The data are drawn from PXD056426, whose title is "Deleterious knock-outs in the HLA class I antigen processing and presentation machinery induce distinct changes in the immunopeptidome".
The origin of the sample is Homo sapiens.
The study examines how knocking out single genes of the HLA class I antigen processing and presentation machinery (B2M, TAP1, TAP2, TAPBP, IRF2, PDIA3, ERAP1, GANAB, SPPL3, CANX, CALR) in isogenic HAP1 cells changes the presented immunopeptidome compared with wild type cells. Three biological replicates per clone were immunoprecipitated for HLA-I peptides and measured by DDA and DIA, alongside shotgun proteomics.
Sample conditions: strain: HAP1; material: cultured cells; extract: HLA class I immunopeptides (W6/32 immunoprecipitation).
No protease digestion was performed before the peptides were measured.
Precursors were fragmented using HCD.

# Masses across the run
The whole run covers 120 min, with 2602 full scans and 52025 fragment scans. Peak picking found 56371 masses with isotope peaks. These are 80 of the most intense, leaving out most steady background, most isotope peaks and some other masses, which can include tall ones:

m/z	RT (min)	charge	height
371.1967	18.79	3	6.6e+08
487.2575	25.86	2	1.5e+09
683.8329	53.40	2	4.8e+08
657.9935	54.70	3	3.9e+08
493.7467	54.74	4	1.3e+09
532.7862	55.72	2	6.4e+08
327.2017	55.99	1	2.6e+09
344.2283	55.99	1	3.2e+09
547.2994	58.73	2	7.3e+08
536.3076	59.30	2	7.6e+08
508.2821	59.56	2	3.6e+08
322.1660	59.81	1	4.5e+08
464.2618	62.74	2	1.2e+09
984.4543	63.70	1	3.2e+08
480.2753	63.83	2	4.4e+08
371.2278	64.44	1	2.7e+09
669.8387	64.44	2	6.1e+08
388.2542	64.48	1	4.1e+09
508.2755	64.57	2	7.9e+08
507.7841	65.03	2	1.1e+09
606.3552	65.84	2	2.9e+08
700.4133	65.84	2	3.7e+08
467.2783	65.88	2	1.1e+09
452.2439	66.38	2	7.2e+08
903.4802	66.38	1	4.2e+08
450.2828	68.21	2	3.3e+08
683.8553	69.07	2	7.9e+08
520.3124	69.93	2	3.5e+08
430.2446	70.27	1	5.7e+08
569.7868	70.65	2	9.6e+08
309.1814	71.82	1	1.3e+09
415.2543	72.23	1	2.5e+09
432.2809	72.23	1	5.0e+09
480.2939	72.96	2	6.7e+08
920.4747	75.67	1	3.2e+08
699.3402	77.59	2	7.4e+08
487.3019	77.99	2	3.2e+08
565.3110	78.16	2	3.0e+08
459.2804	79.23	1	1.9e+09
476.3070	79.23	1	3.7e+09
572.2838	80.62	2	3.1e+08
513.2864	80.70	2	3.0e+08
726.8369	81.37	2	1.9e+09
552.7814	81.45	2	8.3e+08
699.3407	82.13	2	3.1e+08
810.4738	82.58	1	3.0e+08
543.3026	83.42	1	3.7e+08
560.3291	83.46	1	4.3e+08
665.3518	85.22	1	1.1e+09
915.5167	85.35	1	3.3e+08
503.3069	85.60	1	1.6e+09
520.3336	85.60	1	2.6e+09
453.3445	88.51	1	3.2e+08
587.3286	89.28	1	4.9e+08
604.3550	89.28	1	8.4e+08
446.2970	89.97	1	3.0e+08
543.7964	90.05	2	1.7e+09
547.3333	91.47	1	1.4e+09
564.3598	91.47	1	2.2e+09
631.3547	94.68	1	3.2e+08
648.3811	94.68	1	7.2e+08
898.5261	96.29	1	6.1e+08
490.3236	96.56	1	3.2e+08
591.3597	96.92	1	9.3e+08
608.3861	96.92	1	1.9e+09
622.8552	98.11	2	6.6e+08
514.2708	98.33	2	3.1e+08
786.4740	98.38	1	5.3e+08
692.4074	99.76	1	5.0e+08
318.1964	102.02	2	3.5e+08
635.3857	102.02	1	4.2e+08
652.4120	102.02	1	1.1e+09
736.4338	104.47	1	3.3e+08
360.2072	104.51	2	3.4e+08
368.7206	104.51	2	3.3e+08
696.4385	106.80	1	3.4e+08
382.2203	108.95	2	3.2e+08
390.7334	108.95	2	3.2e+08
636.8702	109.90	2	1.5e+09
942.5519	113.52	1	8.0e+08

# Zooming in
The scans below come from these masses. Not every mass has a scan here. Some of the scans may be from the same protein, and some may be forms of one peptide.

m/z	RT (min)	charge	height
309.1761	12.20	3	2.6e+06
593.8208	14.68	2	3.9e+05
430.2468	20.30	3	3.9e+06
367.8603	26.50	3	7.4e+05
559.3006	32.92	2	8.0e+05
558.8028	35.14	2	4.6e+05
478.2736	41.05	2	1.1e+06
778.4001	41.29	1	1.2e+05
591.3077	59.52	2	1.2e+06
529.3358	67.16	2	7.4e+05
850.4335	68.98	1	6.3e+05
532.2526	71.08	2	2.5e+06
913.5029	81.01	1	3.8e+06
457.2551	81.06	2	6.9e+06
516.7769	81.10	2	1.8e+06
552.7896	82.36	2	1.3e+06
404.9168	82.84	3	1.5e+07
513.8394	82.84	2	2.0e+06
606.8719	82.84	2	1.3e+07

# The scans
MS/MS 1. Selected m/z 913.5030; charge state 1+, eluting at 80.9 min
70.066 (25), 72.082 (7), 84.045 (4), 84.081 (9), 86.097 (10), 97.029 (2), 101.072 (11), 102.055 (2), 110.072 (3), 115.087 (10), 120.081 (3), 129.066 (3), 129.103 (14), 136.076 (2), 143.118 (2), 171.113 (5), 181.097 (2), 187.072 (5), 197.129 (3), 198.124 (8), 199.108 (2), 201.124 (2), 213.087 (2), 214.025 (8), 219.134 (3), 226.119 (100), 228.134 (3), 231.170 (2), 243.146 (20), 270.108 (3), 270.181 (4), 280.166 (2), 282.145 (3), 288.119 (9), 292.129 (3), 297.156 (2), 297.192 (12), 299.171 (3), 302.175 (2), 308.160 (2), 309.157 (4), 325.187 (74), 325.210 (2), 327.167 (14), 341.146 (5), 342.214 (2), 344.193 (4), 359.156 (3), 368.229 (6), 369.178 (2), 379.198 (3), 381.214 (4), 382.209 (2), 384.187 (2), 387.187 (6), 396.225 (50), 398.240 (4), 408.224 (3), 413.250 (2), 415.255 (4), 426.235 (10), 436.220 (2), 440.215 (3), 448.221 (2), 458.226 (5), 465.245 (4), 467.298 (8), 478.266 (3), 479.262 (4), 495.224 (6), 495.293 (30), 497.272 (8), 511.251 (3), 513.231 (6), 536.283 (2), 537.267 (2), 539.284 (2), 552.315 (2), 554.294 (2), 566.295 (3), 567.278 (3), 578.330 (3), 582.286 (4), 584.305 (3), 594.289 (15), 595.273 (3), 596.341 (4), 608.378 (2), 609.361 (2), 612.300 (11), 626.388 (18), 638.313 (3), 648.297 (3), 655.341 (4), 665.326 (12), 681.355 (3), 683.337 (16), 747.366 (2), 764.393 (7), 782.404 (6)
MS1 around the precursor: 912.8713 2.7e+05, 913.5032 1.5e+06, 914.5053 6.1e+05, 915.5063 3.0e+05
Fragment matches: 231.170 [y2] | 626.388 [y6] | 187.072 [b2] | 288.119 [b3] | 513.231 [b5] | 612.300 [b6] | 683.337 [b7] | 782.404 [b8] | 609.361 [y6-NH3] | 495.224 [b5-H2O] | 594.289 [b6-H2O] | 595.273 [b6-NH3] | 665.326 [b7-H2O] | 764.393 [b8-H2O] | 584.305 [a6] | 655.341 [a7] | 270.181 [internal VAV] | 299.171 [internal QVA] | 309.157 [internal TPQ-H2O] | 325.187 [internal PQV] | 327.167 [internal TPQ] | 396.225 [internal PQVA] | 398.240 [internal QVAV] | 426.235 [internal TPQV] | 495.293 [internal PQVAV] | 70.066 [imm. P] | 72.082 [imm. V] | 84.045 [imm. E-H2O] | 86.097 [imm. L/I] | 101.072 [imm. Q] | 102.055 [imm. E]
Assignment: GETPQVAVI (0.99)

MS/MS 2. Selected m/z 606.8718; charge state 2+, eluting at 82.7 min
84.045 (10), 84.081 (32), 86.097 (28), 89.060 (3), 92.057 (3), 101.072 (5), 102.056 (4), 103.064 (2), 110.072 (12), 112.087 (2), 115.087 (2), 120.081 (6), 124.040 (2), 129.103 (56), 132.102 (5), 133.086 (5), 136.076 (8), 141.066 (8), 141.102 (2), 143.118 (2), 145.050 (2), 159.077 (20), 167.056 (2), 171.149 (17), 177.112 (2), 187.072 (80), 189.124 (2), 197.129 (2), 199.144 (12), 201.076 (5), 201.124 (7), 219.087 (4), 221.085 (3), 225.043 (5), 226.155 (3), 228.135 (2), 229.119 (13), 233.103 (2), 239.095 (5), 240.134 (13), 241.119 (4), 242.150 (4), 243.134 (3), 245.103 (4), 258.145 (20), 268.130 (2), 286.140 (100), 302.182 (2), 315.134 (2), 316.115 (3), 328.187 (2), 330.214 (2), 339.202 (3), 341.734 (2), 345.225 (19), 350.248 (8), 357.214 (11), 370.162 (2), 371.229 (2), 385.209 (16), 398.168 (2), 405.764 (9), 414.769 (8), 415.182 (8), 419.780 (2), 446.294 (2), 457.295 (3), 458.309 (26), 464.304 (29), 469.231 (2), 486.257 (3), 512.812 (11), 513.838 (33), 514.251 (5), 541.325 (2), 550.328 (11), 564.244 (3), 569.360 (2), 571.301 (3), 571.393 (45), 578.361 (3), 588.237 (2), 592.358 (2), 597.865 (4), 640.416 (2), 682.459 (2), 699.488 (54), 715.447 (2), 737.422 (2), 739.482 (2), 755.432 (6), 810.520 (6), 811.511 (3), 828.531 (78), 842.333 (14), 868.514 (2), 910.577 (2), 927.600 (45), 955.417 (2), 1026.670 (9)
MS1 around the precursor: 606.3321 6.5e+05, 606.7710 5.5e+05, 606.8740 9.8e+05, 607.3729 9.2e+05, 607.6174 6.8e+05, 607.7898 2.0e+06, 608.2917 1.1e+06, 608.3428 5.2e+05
Fragment matches: 132.102 [y1] | 189.124 [y2] | 345.225 [y3] | 458.309 [y4] | 571.393 [y5] | 699.488 [y6] | 350.248 [y6²⁺] | 828.531 [y7] | 414.769 [y7²⁺] | 927.600 [y8] | 464.304 [y8²⁺] | 1026.670 [y9] | 513.838 [y9²⁺] | 578.361 [y10²⁺] | 187.072 [b2] | 286.140 [b3] | 385.209 [b4] | 514.251 [b5] | 755.432 [b7] | 868.514 [b8] | 512.812 [b9²⁺] | 541.325 [b10²⁺] | 682.459 [y6-NH3] | 341.734 [y6-NH3²⁺] | 810.520 [y7-H2O] | 811.511 [y7-NH3] | 405.764 [y7-H2O²⁺] | 910.577 [y8-NH3] | 569.360 [y10-H2O²⁺] | 268.130 [b3-H2O] | 737.422 [b7-H2O] | 159.077 [a2] | 258.145 [a3] | 357.214 [a4] | 486.257 [a5] | 597.865 [parent-H2O²⁺] | 171.149 [internal VV-CO] | 199.144 [internal VV] | 201.124 [internal EV-CO] | 229.119 [internal EV] | 328.187 [internal EVV] | 371.229 [internal EKL] | 84.045 [imm. E-H2O] | 84.081 [imm. K-NH3] | 86.097 [imm. L/I] | 102.056 [imm. E] | 112.087 [imm. R-NH3]
Assignment: GEVVEKLIRGL (0.99)

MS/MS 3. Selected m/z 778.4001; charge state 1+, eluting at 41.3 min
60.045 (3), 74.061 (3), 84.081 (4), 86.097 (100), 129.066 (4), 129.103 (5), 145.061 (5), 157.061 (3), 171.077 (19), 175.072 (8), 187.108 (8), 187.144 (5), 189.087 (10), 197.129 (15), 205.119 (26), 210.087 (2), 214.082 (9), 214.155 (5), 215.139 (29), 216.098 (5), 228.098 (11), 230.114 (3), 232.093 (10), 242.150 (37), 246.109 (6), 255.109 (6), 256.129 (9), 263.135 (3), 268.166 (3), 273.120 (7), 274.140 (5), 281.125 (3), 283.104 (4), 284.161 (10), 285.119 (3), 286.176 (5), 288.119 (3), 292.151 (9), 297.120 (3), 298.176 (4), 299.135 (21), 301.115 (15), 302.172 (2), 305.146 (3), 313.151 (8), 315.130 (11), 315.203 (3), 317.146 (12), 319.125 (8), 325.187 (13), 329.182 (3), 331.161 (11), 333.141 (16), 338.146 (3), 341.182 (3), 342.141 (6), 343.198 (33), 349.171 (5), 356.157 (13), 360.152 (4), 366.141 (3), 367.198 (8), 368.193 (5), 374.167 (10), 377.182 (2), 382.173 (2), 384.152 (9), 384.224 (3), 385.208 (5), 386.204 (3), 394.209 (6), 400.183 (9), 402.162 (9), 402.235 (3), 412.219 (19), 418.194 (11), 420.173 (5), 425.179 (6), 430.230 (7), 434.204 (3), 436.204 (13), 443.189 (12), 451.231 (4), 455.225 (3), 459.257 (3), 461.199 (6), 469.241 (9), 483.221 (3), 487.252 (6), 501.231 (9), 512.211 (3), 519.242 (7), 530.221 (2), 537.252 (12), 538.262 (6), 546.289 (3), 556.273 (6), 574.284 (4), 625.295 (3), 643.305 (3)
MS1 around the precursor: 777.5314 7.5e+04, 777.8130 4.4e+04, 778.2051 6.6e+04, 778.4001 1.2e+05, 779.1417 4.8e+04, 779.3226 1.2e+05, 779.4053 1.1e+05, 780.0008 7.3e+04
Fragment matches: 205.119 [y2] | 292.151 [y3] | 349.171 [y4] | 436.204 [y5] | 537.252 [y6] | 129.066 [b2] | 242.150 [b3] | 343.198 [b4] | 430.230 [b5] | 487.252 [b6] | 574.284 [b7] | 187.108 [y2-H2O] | 274.140 [y3-H2O] | 331.161 [y4-H2O] | 418.194 [y5-H2O] | 519.242 [y6-H2O] | 325.187 [b4-H2O] | 412.219 [b5-H2O] | 469.241 [b6-H2O] | 556.273 [b7-H2O] | 643.305 [b8-H2O] | 214.155 [a3] | 315.203 [a4] | 402.235 [a5] | 459.257 [a6] | 546.289 [a7] | 214.082 [internal SGS-H2O] | 228.098 [internal TSG-H2O] | 232.093 [internal SGS] | 246.109 [internal TSG] | 268.166 [internal AIT-H2O] | 284.161 [internal ITS-H2O] | 286.176 [internal AIT] | 302.172 [internal ITS] | 319.125 [internal SGSS] | 333.141 [internal TSGS] | 60.045 [imm. S] | 74.061 [imm. T] | 86.097 [imm. L/I]
Assignment: GAITSGSSV (0.99)

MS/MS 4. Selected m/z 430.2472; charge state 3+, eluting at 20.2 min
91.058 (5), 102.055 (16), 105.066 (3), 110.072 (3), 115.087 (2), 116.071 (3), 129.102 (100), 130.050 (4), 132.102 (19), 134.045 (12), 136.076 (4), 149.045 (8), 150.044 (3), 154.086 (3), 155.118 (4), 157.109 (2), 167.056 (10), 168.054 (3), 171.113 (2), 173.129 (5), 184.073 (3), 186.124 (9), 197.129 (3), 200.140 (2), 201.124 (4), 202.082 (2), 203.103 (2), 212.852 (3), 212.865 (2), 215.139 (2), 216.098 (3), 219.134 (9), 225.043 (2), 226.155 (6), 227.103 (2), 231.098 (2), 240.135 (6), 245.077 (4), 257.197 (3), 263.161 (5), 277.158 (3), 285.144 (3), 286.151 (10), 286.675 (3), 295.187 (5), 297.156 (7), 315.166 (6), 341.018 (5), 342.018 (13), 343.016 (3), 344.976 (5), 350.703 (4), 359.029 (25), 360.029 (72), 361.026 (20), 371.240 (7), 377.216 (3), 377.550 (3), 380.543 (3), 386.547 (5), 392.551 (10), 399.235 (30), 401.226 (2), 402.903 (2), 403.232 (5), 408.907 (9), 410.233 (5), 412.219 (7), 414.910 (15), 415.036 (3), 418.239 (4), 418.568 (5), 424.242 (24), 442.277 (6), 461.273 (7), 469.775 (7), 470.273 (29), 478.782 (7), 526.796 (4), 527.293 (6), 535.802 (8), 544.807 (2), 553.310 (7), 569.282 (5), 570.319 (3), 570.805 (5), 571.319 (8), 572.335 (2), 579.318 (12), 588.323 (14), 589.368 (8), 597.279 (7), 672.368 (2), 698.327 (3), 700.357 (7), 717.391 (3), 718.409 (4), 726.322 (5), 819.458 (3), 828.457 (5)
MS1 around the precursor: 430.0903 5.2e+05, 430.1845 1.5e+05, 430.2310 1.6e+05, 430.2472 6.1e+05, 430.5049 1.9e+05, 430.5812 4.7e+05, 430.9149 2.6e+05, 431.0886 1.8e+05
Fragment matches: 132.102 [y1] | 219.134 [y2] | 461.273 [y4] | 589.368 [y5] | 295.187 [y5²⁺] | 718.409 [y6] | 819.458 [y7] | 410.233 [y7²⁺] | 286.151 [b2] | 399.235 [b3] | 470.273 [b4] | 571.319 [b5] | 700.357 [b6] | 828.457 [b7] | 478.782 [b8²⁺] | 535.802 [b9²⁺] | 579.318 [b10²⁺] | 201.124 [y2-H2O] | 315.166 [y3-H2O] | 572.335 [y5-NH3] | 286.675 [y5-NH3²⁺] | 350.703 [y6-H2O²⁺] | 401.226 [y7-H2O²⁺] | 553.310 [b5-H2O] | 277.158 [b5-H2O²⁺] | 469.775 [b8-H2O²⁺] | 526.796 [b9-H2O²⁺] | 527.293 [b9-NH3²⁺] | 570.805 [b10-NH3²⁺] | 371.240 [a3] | 442.277 [a4] | 672.368 [a6] | 424.242 [parent-H2O³⁺] | 102.055 [imm. E]
Assignment: REIATEKKNSL (0.99)

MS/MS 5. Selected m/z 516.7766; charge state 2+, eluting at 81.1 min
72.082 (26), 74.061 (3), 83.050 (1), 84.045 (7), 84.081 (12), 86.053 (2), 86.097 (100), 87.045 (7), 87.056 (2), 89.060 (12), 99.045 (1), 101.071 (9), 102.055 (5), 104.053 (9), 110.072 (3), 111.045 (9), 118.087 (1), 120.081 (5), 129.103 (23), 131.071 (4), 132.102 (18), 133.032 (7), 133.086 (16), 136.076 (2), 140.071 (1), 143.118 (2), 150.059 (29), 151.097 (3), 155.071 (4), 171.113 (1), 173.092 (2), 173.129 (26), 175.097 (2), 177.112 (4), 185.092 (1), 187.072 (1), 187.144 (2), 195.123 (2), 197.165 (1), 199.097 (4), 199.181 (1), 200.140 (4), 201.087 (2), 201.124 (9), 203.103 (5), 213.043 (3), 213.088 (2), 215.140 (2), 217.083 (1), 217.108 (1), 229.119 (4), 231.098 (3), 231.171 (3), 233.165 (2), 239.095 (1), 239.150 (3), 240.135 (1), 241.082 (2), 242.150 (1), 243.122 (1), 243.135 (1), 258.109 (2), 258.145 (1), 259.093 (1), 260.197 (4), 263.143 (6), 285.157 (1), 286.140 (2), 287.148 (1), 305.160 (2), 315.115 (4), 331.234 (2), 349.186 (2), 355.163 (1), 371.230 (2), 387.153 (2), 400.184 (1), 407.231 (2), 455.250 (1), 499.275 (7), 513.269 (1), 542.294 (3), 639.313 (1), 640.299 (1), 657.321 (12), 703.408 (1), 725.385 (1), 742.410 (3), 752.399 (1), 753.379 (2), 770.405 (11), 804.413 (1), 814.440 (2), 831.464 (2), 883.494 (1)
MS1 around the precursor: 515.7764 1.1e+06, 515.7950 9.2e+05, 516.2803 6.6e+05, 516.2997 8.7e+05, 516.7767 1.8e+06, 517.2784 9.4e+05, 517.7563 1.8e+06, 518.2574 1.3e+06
Fragment matches: 150.059 [y1] | 263.143 [y2] | 258.145 [b2] | 542.294 [b5] | 657.321 [b6] | 770.405 [b7] | 883.494 [b8] | 240.135 [b2-H2O] | 355.163 [b3-NH3] | 639.313 [b6-H2O] | 640.299 [b6-NH3] | 752.399 [b7-H2O] | 753.379 [b7-NH3] | 742.410 [a7] | 285.157 [internal NGI] | 286.140 [internal GID] | 400.184 [internal NGID] | 84.045 [imm. E-H2O] | 84.081 [imm. K-NH3] | 86.097 [imm. L/I] | 87.056 [imm. N] | 102.055 [imm. E] | 104.053 [imm. M]
Assignment: KENGIDIIM (0.99)

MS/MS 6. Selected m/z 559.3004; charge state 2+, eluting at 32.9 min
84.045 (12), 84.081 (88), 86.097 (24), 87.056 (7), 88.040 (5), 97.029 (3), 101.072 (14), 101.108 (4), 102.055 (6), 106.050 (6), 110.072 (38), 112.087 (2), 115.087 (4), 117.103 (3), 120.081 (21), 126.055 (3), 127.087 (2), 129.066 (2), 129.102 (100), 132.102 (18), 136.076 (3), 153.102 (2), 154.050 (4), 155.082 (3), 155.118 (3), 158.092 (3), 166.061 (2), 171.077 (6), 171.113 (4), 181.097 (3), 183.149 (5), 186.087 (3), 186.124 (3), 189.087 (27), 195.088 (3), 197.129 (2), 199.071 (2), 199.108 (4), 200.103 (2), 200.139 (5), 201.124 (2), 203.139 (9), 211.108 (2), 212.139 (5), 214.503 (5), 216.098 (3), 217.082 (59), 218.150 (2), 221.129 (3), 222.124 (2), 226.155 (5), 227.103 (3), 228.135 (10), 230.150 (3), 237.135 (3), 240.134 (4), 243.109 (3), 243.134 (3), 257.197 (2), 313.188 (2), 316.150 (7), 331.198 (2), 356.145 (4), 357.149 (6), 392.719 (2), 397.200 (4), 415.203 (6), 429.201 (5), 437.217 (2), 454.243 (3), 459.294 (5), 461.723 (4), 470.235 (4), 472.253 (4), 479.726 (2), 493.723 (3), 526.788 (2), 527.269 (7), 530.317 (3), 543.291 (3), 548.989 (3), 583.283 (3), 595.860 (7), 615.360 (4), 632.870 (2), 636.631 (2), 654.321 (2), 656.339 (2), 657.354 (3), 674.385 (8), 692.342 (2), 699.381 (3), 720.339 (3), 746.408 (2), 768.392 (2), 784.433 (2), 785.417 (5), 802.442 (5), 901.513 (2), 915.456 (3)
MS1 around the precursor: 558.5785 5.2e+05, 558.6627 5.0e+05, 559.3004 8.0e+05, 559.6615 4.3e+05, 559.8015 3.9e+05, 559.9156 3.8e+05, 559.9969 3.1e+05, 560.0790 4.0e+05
Fragment matches: 132.102 [y1] | 203.139 [y2] | 331.198 [y3] | 459.294 [y4] | 674.385 [y6] | 802.442 [y7] | 901.513 [y8] | 217.082 [b2] | 316.150 [b3] | 915.456 [b8] | 313.188 [y3-H2O] | 657.354 [y6-NH3] | 784.433 [y7-H2O] | 785.417 [y7-NH3] | 392.719 [y7-H2O²⁺] | 199.071 [b2-H2O] | 189.087 [a2] | 472.253 [internal QNTK] | 84.045 [imm. E-H2O] | 84.081 [imm. K-NH3] | 86.097 [imm. L/I] | 87.056 [imm. N] | 101.072 [imm. Q] | 101.108 [imm. K] | 102.055 [imm. E]
Assignment: SEVQNTKQAL (0.99)

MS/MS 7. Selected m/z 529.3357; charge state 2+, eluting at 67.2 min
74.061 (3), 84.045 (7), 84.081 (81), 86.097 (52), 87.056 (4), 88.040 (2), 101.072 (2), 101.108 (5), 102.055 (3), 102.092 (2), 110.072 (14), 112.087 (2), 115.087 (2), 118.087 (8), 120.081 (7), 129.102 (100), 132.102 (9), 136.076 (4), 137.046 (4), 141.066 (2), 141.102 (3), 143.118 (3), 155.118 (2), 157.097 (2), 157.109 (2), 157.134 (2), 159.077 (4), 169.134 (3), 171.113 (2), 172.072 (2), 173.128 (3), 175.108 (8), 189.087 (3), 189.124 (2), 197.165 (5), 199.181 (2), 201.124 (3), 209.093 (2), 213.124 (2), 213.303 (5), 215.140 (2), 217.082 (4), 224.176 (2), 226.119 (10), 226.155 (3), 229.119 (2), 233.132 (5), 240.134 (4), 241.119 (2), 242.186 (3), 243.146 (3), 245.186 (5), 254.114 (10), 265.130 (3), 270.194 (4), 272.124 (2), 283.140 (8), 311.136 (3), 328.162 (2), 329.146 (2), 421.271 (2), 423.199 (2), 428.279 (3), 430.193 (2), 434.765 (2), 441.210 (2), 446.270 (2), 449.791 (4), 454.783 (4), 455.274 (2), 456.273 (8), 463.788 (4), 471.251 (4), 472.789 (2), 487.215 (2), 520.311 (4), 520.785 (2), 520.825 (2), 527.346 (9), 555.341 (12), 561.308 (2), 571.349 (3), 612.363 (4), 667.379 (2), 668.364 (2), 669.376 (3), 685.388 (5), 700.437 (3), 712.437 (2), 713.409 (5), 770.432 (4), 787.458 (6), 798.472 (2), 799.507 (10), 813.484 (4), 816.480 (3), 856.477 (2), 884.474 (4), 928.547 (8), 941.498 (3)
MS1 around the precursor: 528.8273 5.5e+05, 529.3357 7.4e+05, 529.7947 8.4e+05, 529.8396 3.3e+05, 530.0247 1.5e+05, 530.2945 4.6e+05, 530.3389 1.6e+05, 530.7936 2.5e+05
Fragment matches: 132.102 [y1] | 245.186 [y2] | 816.480 [y7] | 242.186 [b2] | 571.349 [b5] | 685.388 [b6] | 813.484 [b7] | 463.788 [b8²⁺] | 798.472 [y7-H2O] | 224.176 [b2-H2O] | 667.379 [b6-H2O] | 668.364 [b6-NH3] | 454.783 [b8-H2O²⁺] | 455.274 [b8-NH3²⁺] | 101.108 [a1] | 520.825 [parent-NH3²⁺] | 84.045 [imm. E-H2O] | 84.081 [imm. K-NH3] | 86.097 [imm. L/I] | 87.056 [imm. N] | 102.055 [imm. E]
Assignment: KLSEINKLL (0.80); else KLSLENKLL (0.15)

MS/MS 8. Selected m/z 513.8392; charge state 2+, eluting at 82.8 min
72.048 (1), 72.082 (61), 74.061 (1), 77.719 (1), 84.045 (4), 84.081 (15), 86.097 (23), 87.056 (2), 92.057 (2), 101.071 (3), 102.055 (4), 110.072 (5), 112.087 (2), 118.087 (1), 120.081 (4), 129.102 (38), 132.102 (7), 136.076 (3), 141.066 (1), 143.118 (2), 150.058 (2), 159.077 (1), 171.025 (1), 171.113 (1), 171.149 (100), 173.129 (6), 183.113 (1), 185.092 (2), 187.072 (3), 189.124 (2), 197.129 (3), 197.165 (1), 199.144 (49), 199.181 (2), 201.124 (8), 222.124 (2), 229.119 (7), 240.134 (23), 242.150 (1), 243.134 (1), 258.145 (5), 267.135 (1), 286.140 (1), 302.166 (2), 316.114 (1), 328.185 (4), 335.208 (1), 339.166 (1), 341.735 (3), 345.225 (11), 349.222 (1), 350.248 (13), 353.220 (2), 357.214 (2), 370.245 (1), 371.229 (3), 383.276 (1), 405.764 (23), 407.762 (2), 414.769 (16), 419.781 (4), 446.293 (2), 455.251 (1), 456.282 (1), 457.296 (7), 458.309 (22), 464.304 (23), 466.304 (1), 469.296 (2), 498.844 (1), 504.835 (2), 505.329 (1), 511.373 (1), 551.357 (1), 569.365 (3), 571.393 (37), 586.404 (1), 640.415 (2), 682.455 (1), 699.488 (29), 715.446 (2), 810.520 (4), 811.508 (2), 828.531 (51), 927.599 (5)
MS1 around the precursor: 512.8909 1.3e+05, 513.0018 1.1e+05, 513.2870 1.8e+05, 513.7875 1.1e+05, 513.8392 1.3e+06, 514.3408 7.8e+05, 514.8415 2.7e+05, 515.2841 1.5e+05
Against scan 2, this peptide measures about 186.07 Da lighter. Shared peaks include scan 2's y4, y5, y6, y6²⁺, y7, y7²⁺, y8 and y8²⁺. Moved by the same mass, divided by the ion's charge: scan 2's b4 to 199.144 (b2 here), b5 to 328.185 (b3 here), b7 to 569.365 (b5 here), b8 to 682.455 (b6 here), b9²⁺ to 419.781 (b7²⁺ here).
Fragment matches: 132.102 [y1] | 189.124 [y2] | 345.225 [y3] | 458.309 [y4] | 571.393 [y5] | 699.488 [y6] | 350.248 [y6²⁺] | 828.531 [y7] | 414.769 [y7²⁺] | 927.599 [y8] | 464.304 [y8²⁺] | 199.144 [b2] | 328.185 [b3] | 456.282 [b4] | 569.365 [b5] | 682.455 [b6] | 419.781 [b7²⁺] | 171.113 [y2-H2O] | 810.520 [y7-H2O] | 811.508 [y7-NH3] | 405.764 [y7-H2O²⁺] | 551.357 [b5-H2O] | 171.149 [a2] | 504.835 [parent-H2O²⁺] | 505.329 [parent-NH3²⁺] | 201.124 [internal VE-CO] | 229.119 [internal VE] | 240.134 [internal EK-H2O] | 258.145 [internal EK] | 353.220 [internal EKL-H2O] | 357.214 [internal VEK] | 371.229 [internal EKL] | 383.276 [internal LIR] | 511.373 [internal KLIR] | 72.082 [imm. V] | 84.045 [imm. E-H2O] | 84.081 [imm. K-NH3] | 86.097 [imm. L/I] | 102.055 [imm. E] | 112.087 [imm. R-NH3]
Assignment: VVEKLIRGL (0.99)

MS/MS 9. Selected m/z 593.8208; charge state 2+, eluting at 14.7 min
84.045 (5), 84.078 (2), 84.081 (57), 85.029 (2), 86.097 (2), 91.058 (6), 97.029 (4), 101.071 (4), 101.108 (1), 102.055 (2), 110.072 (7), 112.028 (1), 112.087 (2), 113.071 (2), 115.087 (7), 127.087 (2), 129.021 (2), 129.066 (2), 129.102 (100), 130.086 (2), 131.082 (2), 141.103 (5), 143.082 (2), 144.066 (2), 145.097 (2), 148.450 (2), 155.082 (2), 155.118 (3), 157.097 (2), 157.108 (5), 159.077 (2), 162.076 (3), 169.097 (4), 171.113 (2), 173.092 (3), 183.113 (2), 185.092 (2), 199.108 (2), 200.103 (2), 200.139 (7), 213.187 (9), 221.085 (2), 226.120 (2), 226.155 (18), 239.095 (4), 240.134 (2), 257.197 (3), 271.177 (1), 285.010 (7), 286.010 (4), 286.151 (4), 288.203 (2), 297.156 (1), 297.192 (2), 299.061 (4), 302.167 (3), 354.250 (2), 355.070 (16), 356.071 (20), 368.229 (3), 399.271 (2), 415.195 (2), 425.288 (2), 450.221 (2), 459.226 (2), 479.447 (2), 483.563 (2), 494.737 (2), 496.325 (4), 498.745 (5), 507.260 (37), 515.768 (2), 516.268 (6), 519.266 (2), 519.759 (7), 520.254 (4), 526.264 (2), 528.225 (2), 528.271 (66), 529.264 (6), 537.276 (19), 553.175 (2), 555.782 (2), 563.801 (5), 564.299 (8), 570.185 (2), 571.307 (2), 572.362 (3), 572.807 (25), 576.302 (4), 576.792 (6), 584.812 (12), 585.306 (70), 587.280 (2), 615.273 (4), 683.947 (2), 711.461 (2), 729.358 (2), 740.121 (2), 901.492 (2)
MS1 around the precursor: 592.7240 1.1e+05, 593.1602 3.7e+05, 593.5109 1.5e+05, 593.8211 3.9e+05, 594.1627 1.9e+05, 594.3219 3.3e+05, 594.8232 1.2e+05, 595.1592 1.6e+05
Fragment matches: 288.203 [y2] | 572.362 [y4] | 901.492 [y7] | 515.768 [y8²⁺] | 286.151 [b2] | 415.195 [b3] | 615.273 [b5] | 450.221 [b7²⁺] | 528.271 [b8²⁺] | 271.177 [y2-NH3] | 519.266 [b8-H2O²⁺] | 519.759 [b8-NH3²⁺] | 587.280 [a5] | 584.812 [parent-H2O²⁺] | 585.306 [parent-NH3²⁺] | 84.045 [imm. E-H2O] | 86.097 [imm. L/I] | 101.071 [imm. Q] | 102.055 [imm. E] | 112.087 [imm. R-NH3]
Assignment: REEAERQRL (0.95)

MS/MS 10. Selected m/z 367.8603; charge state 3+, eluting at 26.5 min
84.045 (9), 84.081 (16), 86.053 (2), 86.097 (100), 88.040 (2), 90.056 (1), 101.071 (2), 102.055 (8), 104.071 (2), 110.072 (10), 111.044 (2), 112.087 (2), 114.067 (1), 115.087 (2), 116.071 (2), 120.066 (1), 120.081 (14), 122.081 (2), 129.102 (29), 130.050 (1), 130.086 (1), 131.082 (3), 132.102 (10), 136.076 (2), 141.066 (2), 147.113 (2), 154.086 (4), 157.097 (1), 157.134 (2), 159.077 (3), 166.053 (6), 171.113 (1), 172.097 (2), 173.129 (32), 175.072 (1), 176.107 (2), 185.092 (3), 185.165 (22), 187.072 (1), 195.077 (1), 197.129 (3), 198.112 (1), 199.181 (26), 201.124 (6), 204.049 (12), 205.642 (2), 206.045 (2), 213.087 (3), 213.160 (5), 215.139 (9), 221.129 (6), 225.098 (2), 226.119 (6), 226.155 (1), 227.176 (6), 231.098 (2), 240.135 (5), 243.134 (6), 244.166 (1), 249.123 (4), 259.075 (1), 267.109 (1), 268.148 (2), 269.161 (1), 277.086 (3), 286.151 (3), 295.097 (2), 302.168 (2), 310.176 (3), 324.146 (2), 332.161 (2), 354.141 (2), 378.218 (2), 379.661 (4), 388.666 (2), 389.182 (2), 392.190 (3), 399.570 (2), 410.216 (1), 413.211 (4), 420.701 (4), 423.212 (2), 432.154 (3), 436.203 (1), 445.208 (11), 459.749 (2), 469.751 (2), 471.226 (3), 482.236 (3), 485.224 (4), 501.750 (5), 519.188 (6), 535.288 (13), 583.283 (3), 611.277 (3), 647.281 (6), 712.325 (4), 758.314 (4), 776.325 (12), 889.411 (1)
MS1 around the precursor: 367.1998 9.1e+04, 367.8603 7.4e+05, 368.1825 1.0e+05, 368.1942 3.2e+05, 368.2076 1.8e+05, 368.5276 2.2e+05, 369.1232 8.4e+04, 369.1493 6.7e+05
Fragment matches: 166.053 [y1] | 295.097 [y2] | 432.154 [y3] | 519.188 [y4] | 647.281 [y5] | 324.146 [y5²⁺] | 776.325 [y6] | 388.666 [y6²⁺] | 889.411 [y7] | 445.208 [y7²⁺] | 501.750 [y8²⁺] | 213.160 [b2] | 231.098 [y2-CH4SO] | 277.086 [y2-H2O] | 583.283 [y5-CH4SO] | 712.325 [y6-CH4SO] | 758.314 [y6-H2O] | 379.661 [y6-H2O²⁺] | 413.211 [y7-CH4SO²⁺] | 436.203 [y7-H2O²⁺] | 469.751 [y8-CH4SO²⁺] | 185.165 [a2] | 354.141 [internal SHE] | 482.236 [internal EKSH] | 84.045 [imm. E-H2O] | 84.081 [imm. K-NH3] | 86.097 [imm. L/I] | 102.055 [imm. E] | 110.072 [imm. H]
Assignment: VLIEKSHEM(+15.99) (0.99)

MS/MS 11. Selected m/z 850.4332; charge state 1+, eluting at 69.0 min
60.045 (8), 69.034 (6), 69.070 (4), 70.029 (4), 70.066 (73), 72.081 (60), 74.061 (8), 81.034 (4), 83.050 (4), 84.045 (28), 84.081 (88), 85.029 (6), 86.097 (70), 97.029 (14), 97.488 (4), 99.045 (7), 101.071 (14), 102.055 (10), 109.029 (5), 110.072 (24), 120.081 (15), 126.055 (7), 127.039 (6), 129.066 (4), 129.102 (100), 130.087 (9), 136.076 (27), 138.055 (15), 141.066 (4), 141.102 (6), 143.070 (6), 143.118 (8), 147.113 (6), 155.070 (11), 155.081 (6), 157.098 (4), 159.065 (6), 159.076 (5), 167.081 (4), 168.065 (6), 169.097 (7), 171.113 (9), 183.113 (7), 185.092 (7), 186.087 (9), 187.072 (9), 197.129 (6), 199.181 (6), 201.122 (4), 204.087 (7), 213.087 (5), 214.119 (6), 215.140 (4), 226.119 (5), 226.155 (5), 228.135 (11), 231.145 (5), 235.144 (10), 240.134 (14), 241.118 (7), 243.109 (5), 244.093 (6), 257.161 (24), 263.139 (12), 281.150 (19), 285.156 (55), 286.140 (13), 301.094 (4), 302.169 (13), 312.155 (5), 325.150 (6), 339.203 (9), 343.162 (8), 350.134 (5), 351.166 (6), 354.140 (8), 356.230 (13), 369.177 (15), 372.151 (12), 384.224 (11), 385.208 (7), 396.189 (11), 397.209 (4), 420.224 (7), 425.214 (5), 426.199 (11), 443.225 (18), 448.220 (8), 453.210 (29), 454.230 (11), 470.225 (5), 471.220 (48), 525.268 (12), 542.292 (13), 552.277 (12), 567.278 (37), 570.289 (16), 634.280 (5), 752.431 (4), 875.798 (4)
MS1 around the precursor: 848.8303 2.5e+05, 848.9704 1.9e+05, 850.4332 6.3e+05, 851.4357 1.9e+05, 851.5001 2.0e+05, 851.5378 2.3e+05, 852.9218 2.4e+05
Fragment matches: 281.150 [y2] | 187.072 [b2] | 286.140 [b3] | 343.162 [b4] | 471.220 [b6] | 570.289 [b7] | 263.139 [y2-H2O] | 325.150 [b4-H2O] | 453.210 [b6-H2O] | 552.277 [b7-H2O] | 159.076 [a2] | 443.225 [a6] | 542.292 [a7] | 72.081 [imm. V] | 84.045 [imm. E-H2O] | 102.055 [imm. E] | 136.076 [imm. Y]
Assignment: GEVGGAVYV (0.90)

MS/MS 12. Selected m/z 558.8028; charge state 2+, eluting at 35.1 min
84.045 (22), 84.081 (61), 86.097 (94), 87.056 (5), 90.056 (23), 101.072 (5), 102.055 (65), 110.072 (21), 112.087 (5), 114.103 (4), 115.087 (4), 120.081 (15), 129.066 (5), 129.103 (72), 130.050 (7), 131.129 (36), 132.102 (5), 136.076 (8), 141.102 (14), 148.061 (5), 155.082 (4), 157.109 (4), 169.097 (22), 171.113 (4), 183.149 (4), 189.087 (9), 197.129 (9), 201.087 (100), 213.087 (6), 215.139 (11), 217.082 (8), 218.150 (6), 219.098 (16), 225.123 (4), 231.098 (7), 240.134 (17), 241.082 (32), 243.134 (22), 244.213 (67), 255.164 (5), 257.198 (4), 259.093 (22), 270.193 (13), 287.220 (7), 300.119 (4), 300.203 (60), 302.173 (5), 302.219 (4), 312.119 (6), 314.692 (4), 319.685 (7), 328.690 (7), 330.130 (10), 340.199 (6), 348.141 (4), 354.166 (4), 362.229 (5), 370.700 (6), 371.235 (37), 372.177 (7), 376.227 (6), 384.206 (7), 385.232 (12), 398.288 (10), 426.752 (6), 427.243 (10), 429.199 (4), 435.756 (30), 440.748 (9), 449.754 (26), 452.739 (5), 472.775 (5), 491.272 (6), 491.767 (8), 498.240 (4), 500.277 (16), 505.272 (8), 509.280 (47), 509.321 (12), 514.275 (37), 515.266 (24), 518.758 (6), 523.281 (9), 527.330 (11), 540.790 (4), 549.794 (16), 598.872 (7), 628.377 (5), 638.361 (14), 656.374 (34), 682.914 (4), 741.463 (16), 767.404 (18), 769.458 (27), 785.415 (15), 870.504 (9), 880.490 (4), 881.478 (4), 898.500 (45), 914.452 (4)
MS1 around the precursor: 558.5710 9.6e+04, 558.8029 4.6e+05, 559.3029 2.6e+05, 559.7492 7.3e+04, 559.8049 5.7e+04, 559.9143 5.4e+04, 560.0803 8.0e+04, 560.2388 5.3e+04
Fragment matches: 90.056 [y1] | 219.098 [y2] | 348.141 [y3] | 270.193 [b2] | 398.288 [b3] | 527.330 [b4] | 656.374 [b5] | 328.690 [b5²⁺] | 769.458 [b6] | 385.232 [b6²⁺] | 898.500 [b7] | 449.754 [b7²⁺] | 514.275 [b8²⁺] | 201.087 [y2-H2O] | 330.130 [y3-H2O] | 509.321 [b4-H2O] | 255.164 [b4-H2O²⁺] | 638.361 [b5-H2O] | 319.685 [b5-H2O²⁺] | 376.227 [b6-H2O²⁺] | 880.490 [b7-H2O] | 881.478 [b7-NH3] | 440.748 [b7-H2O²⁺] | 505.272 [b8-H2O²⁺] | 628.377 [a5] | 741.463 [a6] | 870.504 [a7] | 549.794 [parent-H2O²⁺] | 354.166 [internal EEL-H2O] | 372.177 [internal EEL] | 84.045 [imm. E-H2O] | 84.081 [imm. K-NH3] | 86.097 [imm. L/I] | 102.055 [imm. E] | 112.087 [imm. R-NH3]
Assignment: RLKEELEEA (0.99)

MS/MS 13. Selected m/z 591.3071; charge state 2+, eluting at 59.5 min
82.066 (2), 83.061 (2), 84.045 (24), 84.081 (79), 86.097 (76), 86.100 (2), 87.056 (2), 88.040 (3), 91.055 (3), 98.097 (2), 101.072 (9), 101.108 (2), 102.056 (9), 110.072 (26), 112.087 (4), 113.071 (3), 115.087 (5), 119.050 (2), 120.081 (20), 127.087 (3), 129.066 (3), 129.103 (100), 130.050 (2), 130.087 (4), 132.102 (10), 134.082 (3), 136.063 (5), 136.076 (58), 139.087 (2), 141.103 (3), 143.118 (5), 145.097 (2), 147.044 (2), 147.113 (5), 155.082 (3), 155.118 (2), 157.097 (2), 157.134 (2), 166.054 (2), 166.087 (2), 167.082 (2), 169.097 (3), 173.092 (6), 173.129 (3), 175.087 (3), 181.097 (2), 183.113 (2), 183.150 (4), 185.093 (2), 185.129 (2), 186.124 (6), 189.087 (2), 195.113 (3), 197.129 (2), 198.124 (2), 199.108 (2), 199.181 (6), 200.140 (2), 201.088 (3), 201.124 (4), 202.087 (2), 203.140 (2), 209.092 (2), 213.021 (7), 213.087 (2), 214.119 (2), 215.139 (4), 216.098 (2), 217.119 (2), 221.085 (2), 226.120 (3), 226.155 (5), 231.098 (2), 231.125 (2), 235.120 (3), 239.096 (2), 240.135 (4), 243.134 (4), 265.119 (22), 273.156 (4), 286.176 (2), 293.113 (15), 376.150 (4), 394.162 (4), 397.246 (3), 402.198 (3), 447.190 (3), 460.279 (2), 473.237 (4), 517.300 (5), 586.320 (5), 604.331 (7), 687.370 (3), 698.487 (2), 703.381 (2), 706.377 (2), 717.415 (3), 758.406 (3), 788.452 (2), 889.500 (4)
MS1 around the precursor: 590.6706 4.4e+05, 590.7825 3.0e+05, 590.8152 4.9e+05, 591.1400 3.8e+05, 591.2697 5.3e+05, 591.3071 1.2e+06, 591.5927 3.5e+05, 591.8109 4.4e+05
Fragment matches: 132.102 [y1] | 203.140 [y2] | 460.279 [y4] | 517.300 [y5] | 604.331 [y6] | 717.415 [y7] | 788.452 [y8] | 889.500 [y9] | 293.113 [b2] | 394.162 [b3] | 185.129 [y2-H2O] | 586.320 [y6-H2O] | 376.150 [b3-H2O] | 447.190 [b4-H2O] | 265.119 [a2] | 273.156 [internal SGK] | 286.176 [internal TAL] | 402.198 [internal SGKE] | 84.045 [imm. E-H2O] | 84.081 [imm. K-NH3] | 86.097 [imm. L/I] | 101.108 [imm. K] | 102.056 [imm. E] | 136.076 [imm. Y]
Assignment: YETALSGKEAL (0.99)

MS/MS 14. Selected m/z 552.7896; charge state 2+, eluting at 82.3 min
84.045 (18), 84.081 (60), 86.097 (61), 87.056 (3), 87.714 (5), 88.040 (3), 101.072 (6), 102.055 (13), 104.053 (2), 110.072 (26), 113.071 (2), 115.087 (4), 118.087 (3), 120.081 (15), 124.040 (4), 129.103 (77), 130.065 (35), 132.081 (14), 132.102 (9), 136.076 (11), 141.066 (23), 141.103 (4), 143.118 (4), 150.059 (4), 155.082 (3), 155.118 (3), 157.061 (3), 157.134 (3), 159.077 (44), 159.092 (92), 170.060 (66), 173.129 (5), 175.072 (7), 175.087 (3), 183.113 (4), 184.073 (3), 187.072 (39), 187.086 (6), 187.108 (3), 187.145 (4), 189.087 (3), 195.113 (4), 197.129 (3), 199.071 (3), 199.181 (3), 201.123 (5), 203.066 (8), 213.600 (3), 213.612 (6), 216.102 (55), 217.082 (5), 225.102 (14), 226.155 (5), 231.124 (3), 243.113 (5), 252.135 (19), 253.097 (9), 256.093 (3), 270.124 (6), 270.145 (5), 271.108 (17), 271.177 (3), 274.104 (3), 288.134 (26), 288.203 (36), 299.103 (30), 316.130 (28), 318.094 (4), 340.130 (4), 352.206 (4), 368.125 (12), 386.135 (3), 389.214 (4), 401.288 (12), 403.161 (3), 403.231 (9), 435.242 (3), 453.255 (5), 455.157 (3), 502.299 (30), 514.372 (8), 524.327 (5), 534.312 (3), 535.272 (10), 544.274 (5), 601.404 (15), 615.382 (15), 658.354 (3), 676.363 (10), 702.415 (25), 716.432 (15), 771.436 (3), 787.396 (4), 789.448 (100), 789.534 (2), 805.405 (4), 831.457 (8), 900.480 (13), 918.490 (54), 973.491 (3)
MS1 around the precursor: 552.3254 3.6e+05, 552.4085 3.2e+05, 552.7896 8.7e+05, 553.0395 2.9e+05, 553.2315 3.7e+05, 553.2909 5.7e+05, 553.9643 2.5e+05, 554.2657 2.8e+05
Fragment matches: 132.102 [y1] | 288.203 [y2] | 403.231 [y3] | 502.299 [y4] | 615.382 [y5] | 702.415 [y6] | 789.448 [y7] | 918.490 [y8] | 316.130 [b2] | 403.161 [b3] | 271.177 [y2-NH3] | 771.436 [y7-H2O] | 900.480 [y8-H2O] | 288.134 [a2] | 544.274 [parent-NH3²⁺] | 84.045 [imm. E-H2O] | 86.097 [imm. L/I] | 88.040 [imm. D] | 102.055 [imm. E] | 159.092 [imm. W]
Assignment: WESSIVDRL (0.99)
Apparently also in the isolation window: GESDDSILRL (2+), giving 187.072 [b2] | 274.104 [b3] | 401.288 [y3] | 514.372 [y4] | 601.404 [y5] | 716.432 [y6] | 831.457 [y7]

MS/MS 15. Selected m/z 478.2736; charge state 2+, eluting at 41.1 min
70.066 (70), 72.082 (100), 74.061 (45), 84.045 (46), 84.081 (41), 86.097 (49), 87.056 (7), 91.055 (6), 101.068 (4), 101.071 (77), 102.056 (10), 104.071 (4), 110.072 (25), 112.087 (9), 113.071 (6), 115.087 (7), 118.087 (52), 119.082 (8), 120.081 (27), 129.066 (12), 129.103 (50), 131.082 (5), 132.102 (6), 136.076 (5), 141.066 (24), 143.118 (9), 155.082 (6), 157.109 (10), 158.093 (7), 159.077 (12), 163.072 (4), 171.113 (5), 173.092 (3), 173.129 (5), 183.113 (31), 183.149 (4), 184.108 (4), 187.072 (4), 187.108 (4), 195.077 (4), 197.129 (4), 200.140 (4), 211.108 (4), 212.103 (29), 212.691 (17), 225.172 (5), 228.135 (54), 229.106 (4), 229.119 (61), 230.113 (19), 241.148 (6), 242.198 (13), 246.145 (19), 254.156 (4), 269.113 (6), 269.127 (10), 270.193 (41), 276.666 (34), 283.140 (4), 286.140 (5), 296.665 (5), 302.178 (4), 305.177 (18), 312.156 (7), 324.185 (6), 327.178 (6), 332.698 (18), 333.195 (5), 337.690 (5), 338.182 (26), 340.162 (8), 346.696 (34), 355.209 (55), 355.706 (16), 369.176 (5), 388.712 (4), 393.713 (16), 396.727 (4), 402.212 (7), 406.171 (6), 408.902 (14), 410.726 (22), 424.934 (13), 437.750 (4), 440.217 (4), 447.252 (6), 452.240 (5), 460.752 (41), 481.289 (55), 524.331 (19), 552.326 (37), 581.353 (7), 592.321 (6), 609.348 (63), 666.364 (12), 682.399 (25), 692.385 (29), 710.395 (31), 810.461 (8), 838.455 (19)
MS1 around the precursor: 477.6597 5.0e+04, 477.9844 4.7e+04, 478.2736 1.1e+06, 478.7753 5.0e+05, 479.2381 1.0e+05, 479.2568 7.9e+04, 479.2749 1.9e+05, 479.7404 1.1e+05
Fragment matches: 118.087 [y1] | 246.145 [y2] | 270.193 [b2] | 481.289 [b4] | 241.148 [b4²⁺] | 552.326 [b5] | 276.666 [b5²⁺] | 609.348 [b6] | 305.177 [b6²⁺] | 710.395 [b7] | 838.455 [b8] | 228.135 [y2-H2O] | 229.119 [y2-NH3] | 592.321 [b6-NH3] | 296.665 [b6-NH3²⁺] | 692.385 [b7-H2O] | 346.696 [b7-H2O²⁺] | 410.726 [b8-H2O²⁺] | 242.198 [a2] | 524.331 [a5] | 581.353 [a6] | 682.399 [a7] | 810.461 [a8] | 129.066 [internal AG] | 131.082 [internal GT-CO] | 141.066 [internal GT-H2O] | 159.077 [internal GT] | 184.108 [internal PN-CO] | 212.103 [internal PN] | 230.113 [internal TQ] | 283.140 [internal PNA] | 340.162 [internal PNAG] | 70.066 [imm. P] | 72.082 [imm. V] | 74.061 [imm. T] | 84.045 [imm. Q-NH3] | 86.097 [imm. L/I] | 87.056 [imm. N] | 101.071 [imm. Q] | 112.087 [imm. R-NH3]
Assignment: RLPNAGTQV (0.99)

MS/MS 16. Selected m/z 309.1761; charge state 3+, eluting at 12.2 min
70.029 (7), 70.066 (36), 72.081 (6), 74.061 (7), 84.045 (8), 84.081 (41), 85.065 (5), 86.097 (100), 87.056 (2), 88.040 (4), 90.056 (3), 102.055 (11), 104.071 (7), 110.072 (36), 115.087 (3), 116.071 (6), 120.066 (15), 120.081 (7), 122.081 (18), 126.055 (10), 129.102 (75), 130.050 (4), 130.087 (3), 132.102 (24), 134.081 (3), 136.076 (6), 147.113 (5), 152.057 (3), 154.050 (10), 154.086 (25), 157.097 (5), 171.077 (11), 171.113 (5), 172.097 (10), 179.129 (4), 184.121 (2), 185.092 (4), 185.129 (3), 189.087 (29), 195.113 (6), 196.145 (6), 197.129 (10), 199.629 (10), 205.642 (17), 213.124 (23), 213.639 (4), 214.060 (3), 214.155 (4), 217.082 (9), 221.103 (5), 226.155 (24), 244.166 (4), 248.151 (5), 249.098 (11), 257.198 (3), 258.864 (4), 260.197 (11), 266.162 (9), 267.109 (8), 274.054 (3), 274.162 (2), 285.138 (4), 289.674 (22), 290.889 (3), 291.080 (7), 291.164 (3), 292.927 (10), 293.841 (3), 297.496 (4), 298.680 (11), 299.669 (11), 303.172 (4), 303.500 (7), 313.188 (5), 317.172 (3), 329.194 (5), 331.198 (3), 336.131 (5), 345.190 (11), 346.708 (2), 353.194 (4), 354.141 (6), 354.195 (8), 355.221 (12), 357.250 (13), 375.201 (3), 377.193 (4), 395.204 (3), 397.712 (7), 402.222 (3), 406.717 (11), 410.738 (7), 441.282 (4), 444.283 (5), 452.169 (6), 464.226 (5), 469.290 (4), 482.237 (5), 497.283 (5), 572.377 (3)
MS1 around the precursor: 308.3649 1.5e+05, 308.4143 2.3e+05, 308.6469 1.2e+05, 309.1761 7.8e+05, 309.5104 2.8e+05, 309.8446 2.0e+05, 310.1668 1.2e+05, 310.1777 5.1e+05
Fragment matches: 132.102 [y1] | 260.197 [y2] | 357.250 [y3] | 179.129 [y3²⁺] | 444.283 [y4] | 572.377 [y5] | 355.221 [y6²⁺] | 217.082 [b2] | 354.141 [b3] | 482.237 [b4] | 285.138 [b5²⁺] | 397.712 [b7²⁺] | 213.639 [y4-H2O²⁺] | 346.708 [y6-NH3²⁺] | 410.738 [y7-H2O²⁺] | 336.131 [b3-H2O] | 464.226 [b4-H2O] | 189.087 [a2] | 303.172 [parent-H2O³⁺] | 303.500 [parent-NH3³⁺] | 313.188 [internal KSP] | 353.194 [internal HKS] | 377.193 [internal EHK-H2O] | 395.204 [internal EHK] | 441.282 [internal KSPK] | 70.066 [imm. P] | 84.045 [imm. E-H2O] | 84.081 [imm. K-NH3] | 86.097 [imm. L/I] | 102.055 [imm. E] | 110.072 [imm. H]
Assignment: SEHKSPKL (0.99)

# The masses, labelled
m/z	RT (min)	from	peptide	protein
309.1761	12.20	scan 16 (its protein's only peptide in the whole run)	SEHKSPKL	FAM161A (rests on one peptide)
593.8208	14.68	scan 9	REEAERQRL	MAP7D1
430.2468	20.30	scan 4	REIATEKKNSL	CDK5RAP2
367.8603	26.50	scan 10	VLIEKSHEM(+15.99)	UACA
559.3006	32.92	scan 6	SEVQNTKQAL	UACA
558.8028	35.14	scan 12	RLKEELEEA	EIF4G1
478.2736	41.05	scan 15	RLPNAGTQV	ITGA6
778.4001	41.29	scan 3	GAITSGSSV	MYO10
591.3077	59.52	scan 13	YETALSGKEAL	CDK5RAP2
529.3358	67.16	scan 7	KLSEINKLL (uncertain)	SESN2, if the peptide is right
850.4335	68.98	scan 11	GEVGGAVYV	ITGA6
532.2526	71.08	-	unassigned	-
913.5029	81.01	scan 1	GETPQVAVI	EIF4G1
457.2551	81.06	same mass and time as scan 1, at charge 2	GETPQVAVI	EIF4G1
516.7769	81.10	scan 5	KENGIDIIM	MYO10
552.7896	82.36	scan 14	WESSIVDRL	MAP7D1
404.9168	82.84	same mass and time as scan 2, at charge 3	GEVVEKLIRGL	MYO10
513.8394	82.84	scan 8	VVEKLIRGL	MYO10
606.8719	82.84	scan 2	GEVVEKLIRGL	MYO10

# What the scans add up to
- Scans 1 and 12: 2 peptides of Eukaryotic translation initiation factor 4 gamma 1 (EIF4G1, Q04637). These scans cover residues 221-229 and 879-887 of its 1599 residues.
- Scans 2, 3, 5 and 8: 4 peptides of Unconventional myosin-X (MYO10, Q9HD67). These scans cover residues 1099-1107, 1275-1283 and 1723-1733 of its 2058 residues.
- Scans 4 and 13: 2 peptides of CDK5 regulatory subunit-associated protein 2 (CDK5RAP2, Q96SN8). These scans cover residues 304-314 and 369-379 of its 1893 residues.
- Scans 6 and 10: 2 peptides of Uveal autoantigen with coiled-coil domains and ankyrin repeats (UACA, Q9BZF9). These scans cover residues 1049-1057 and 1206-1215 of its 1416 residues.
- Scans 9 and 14: 2 peptides of MAP7 domain-containing protein 1 (MAP7D1, Q3KQU3). These scans cover residues 292-300 and 684-692 of its 841 residues.
- Scans 11 and 15: 2 peptides of Integrin alpha-6 (ITGA6, P23229). These scans cover residues 384-392 and 1028-1036 of its 1130 residues.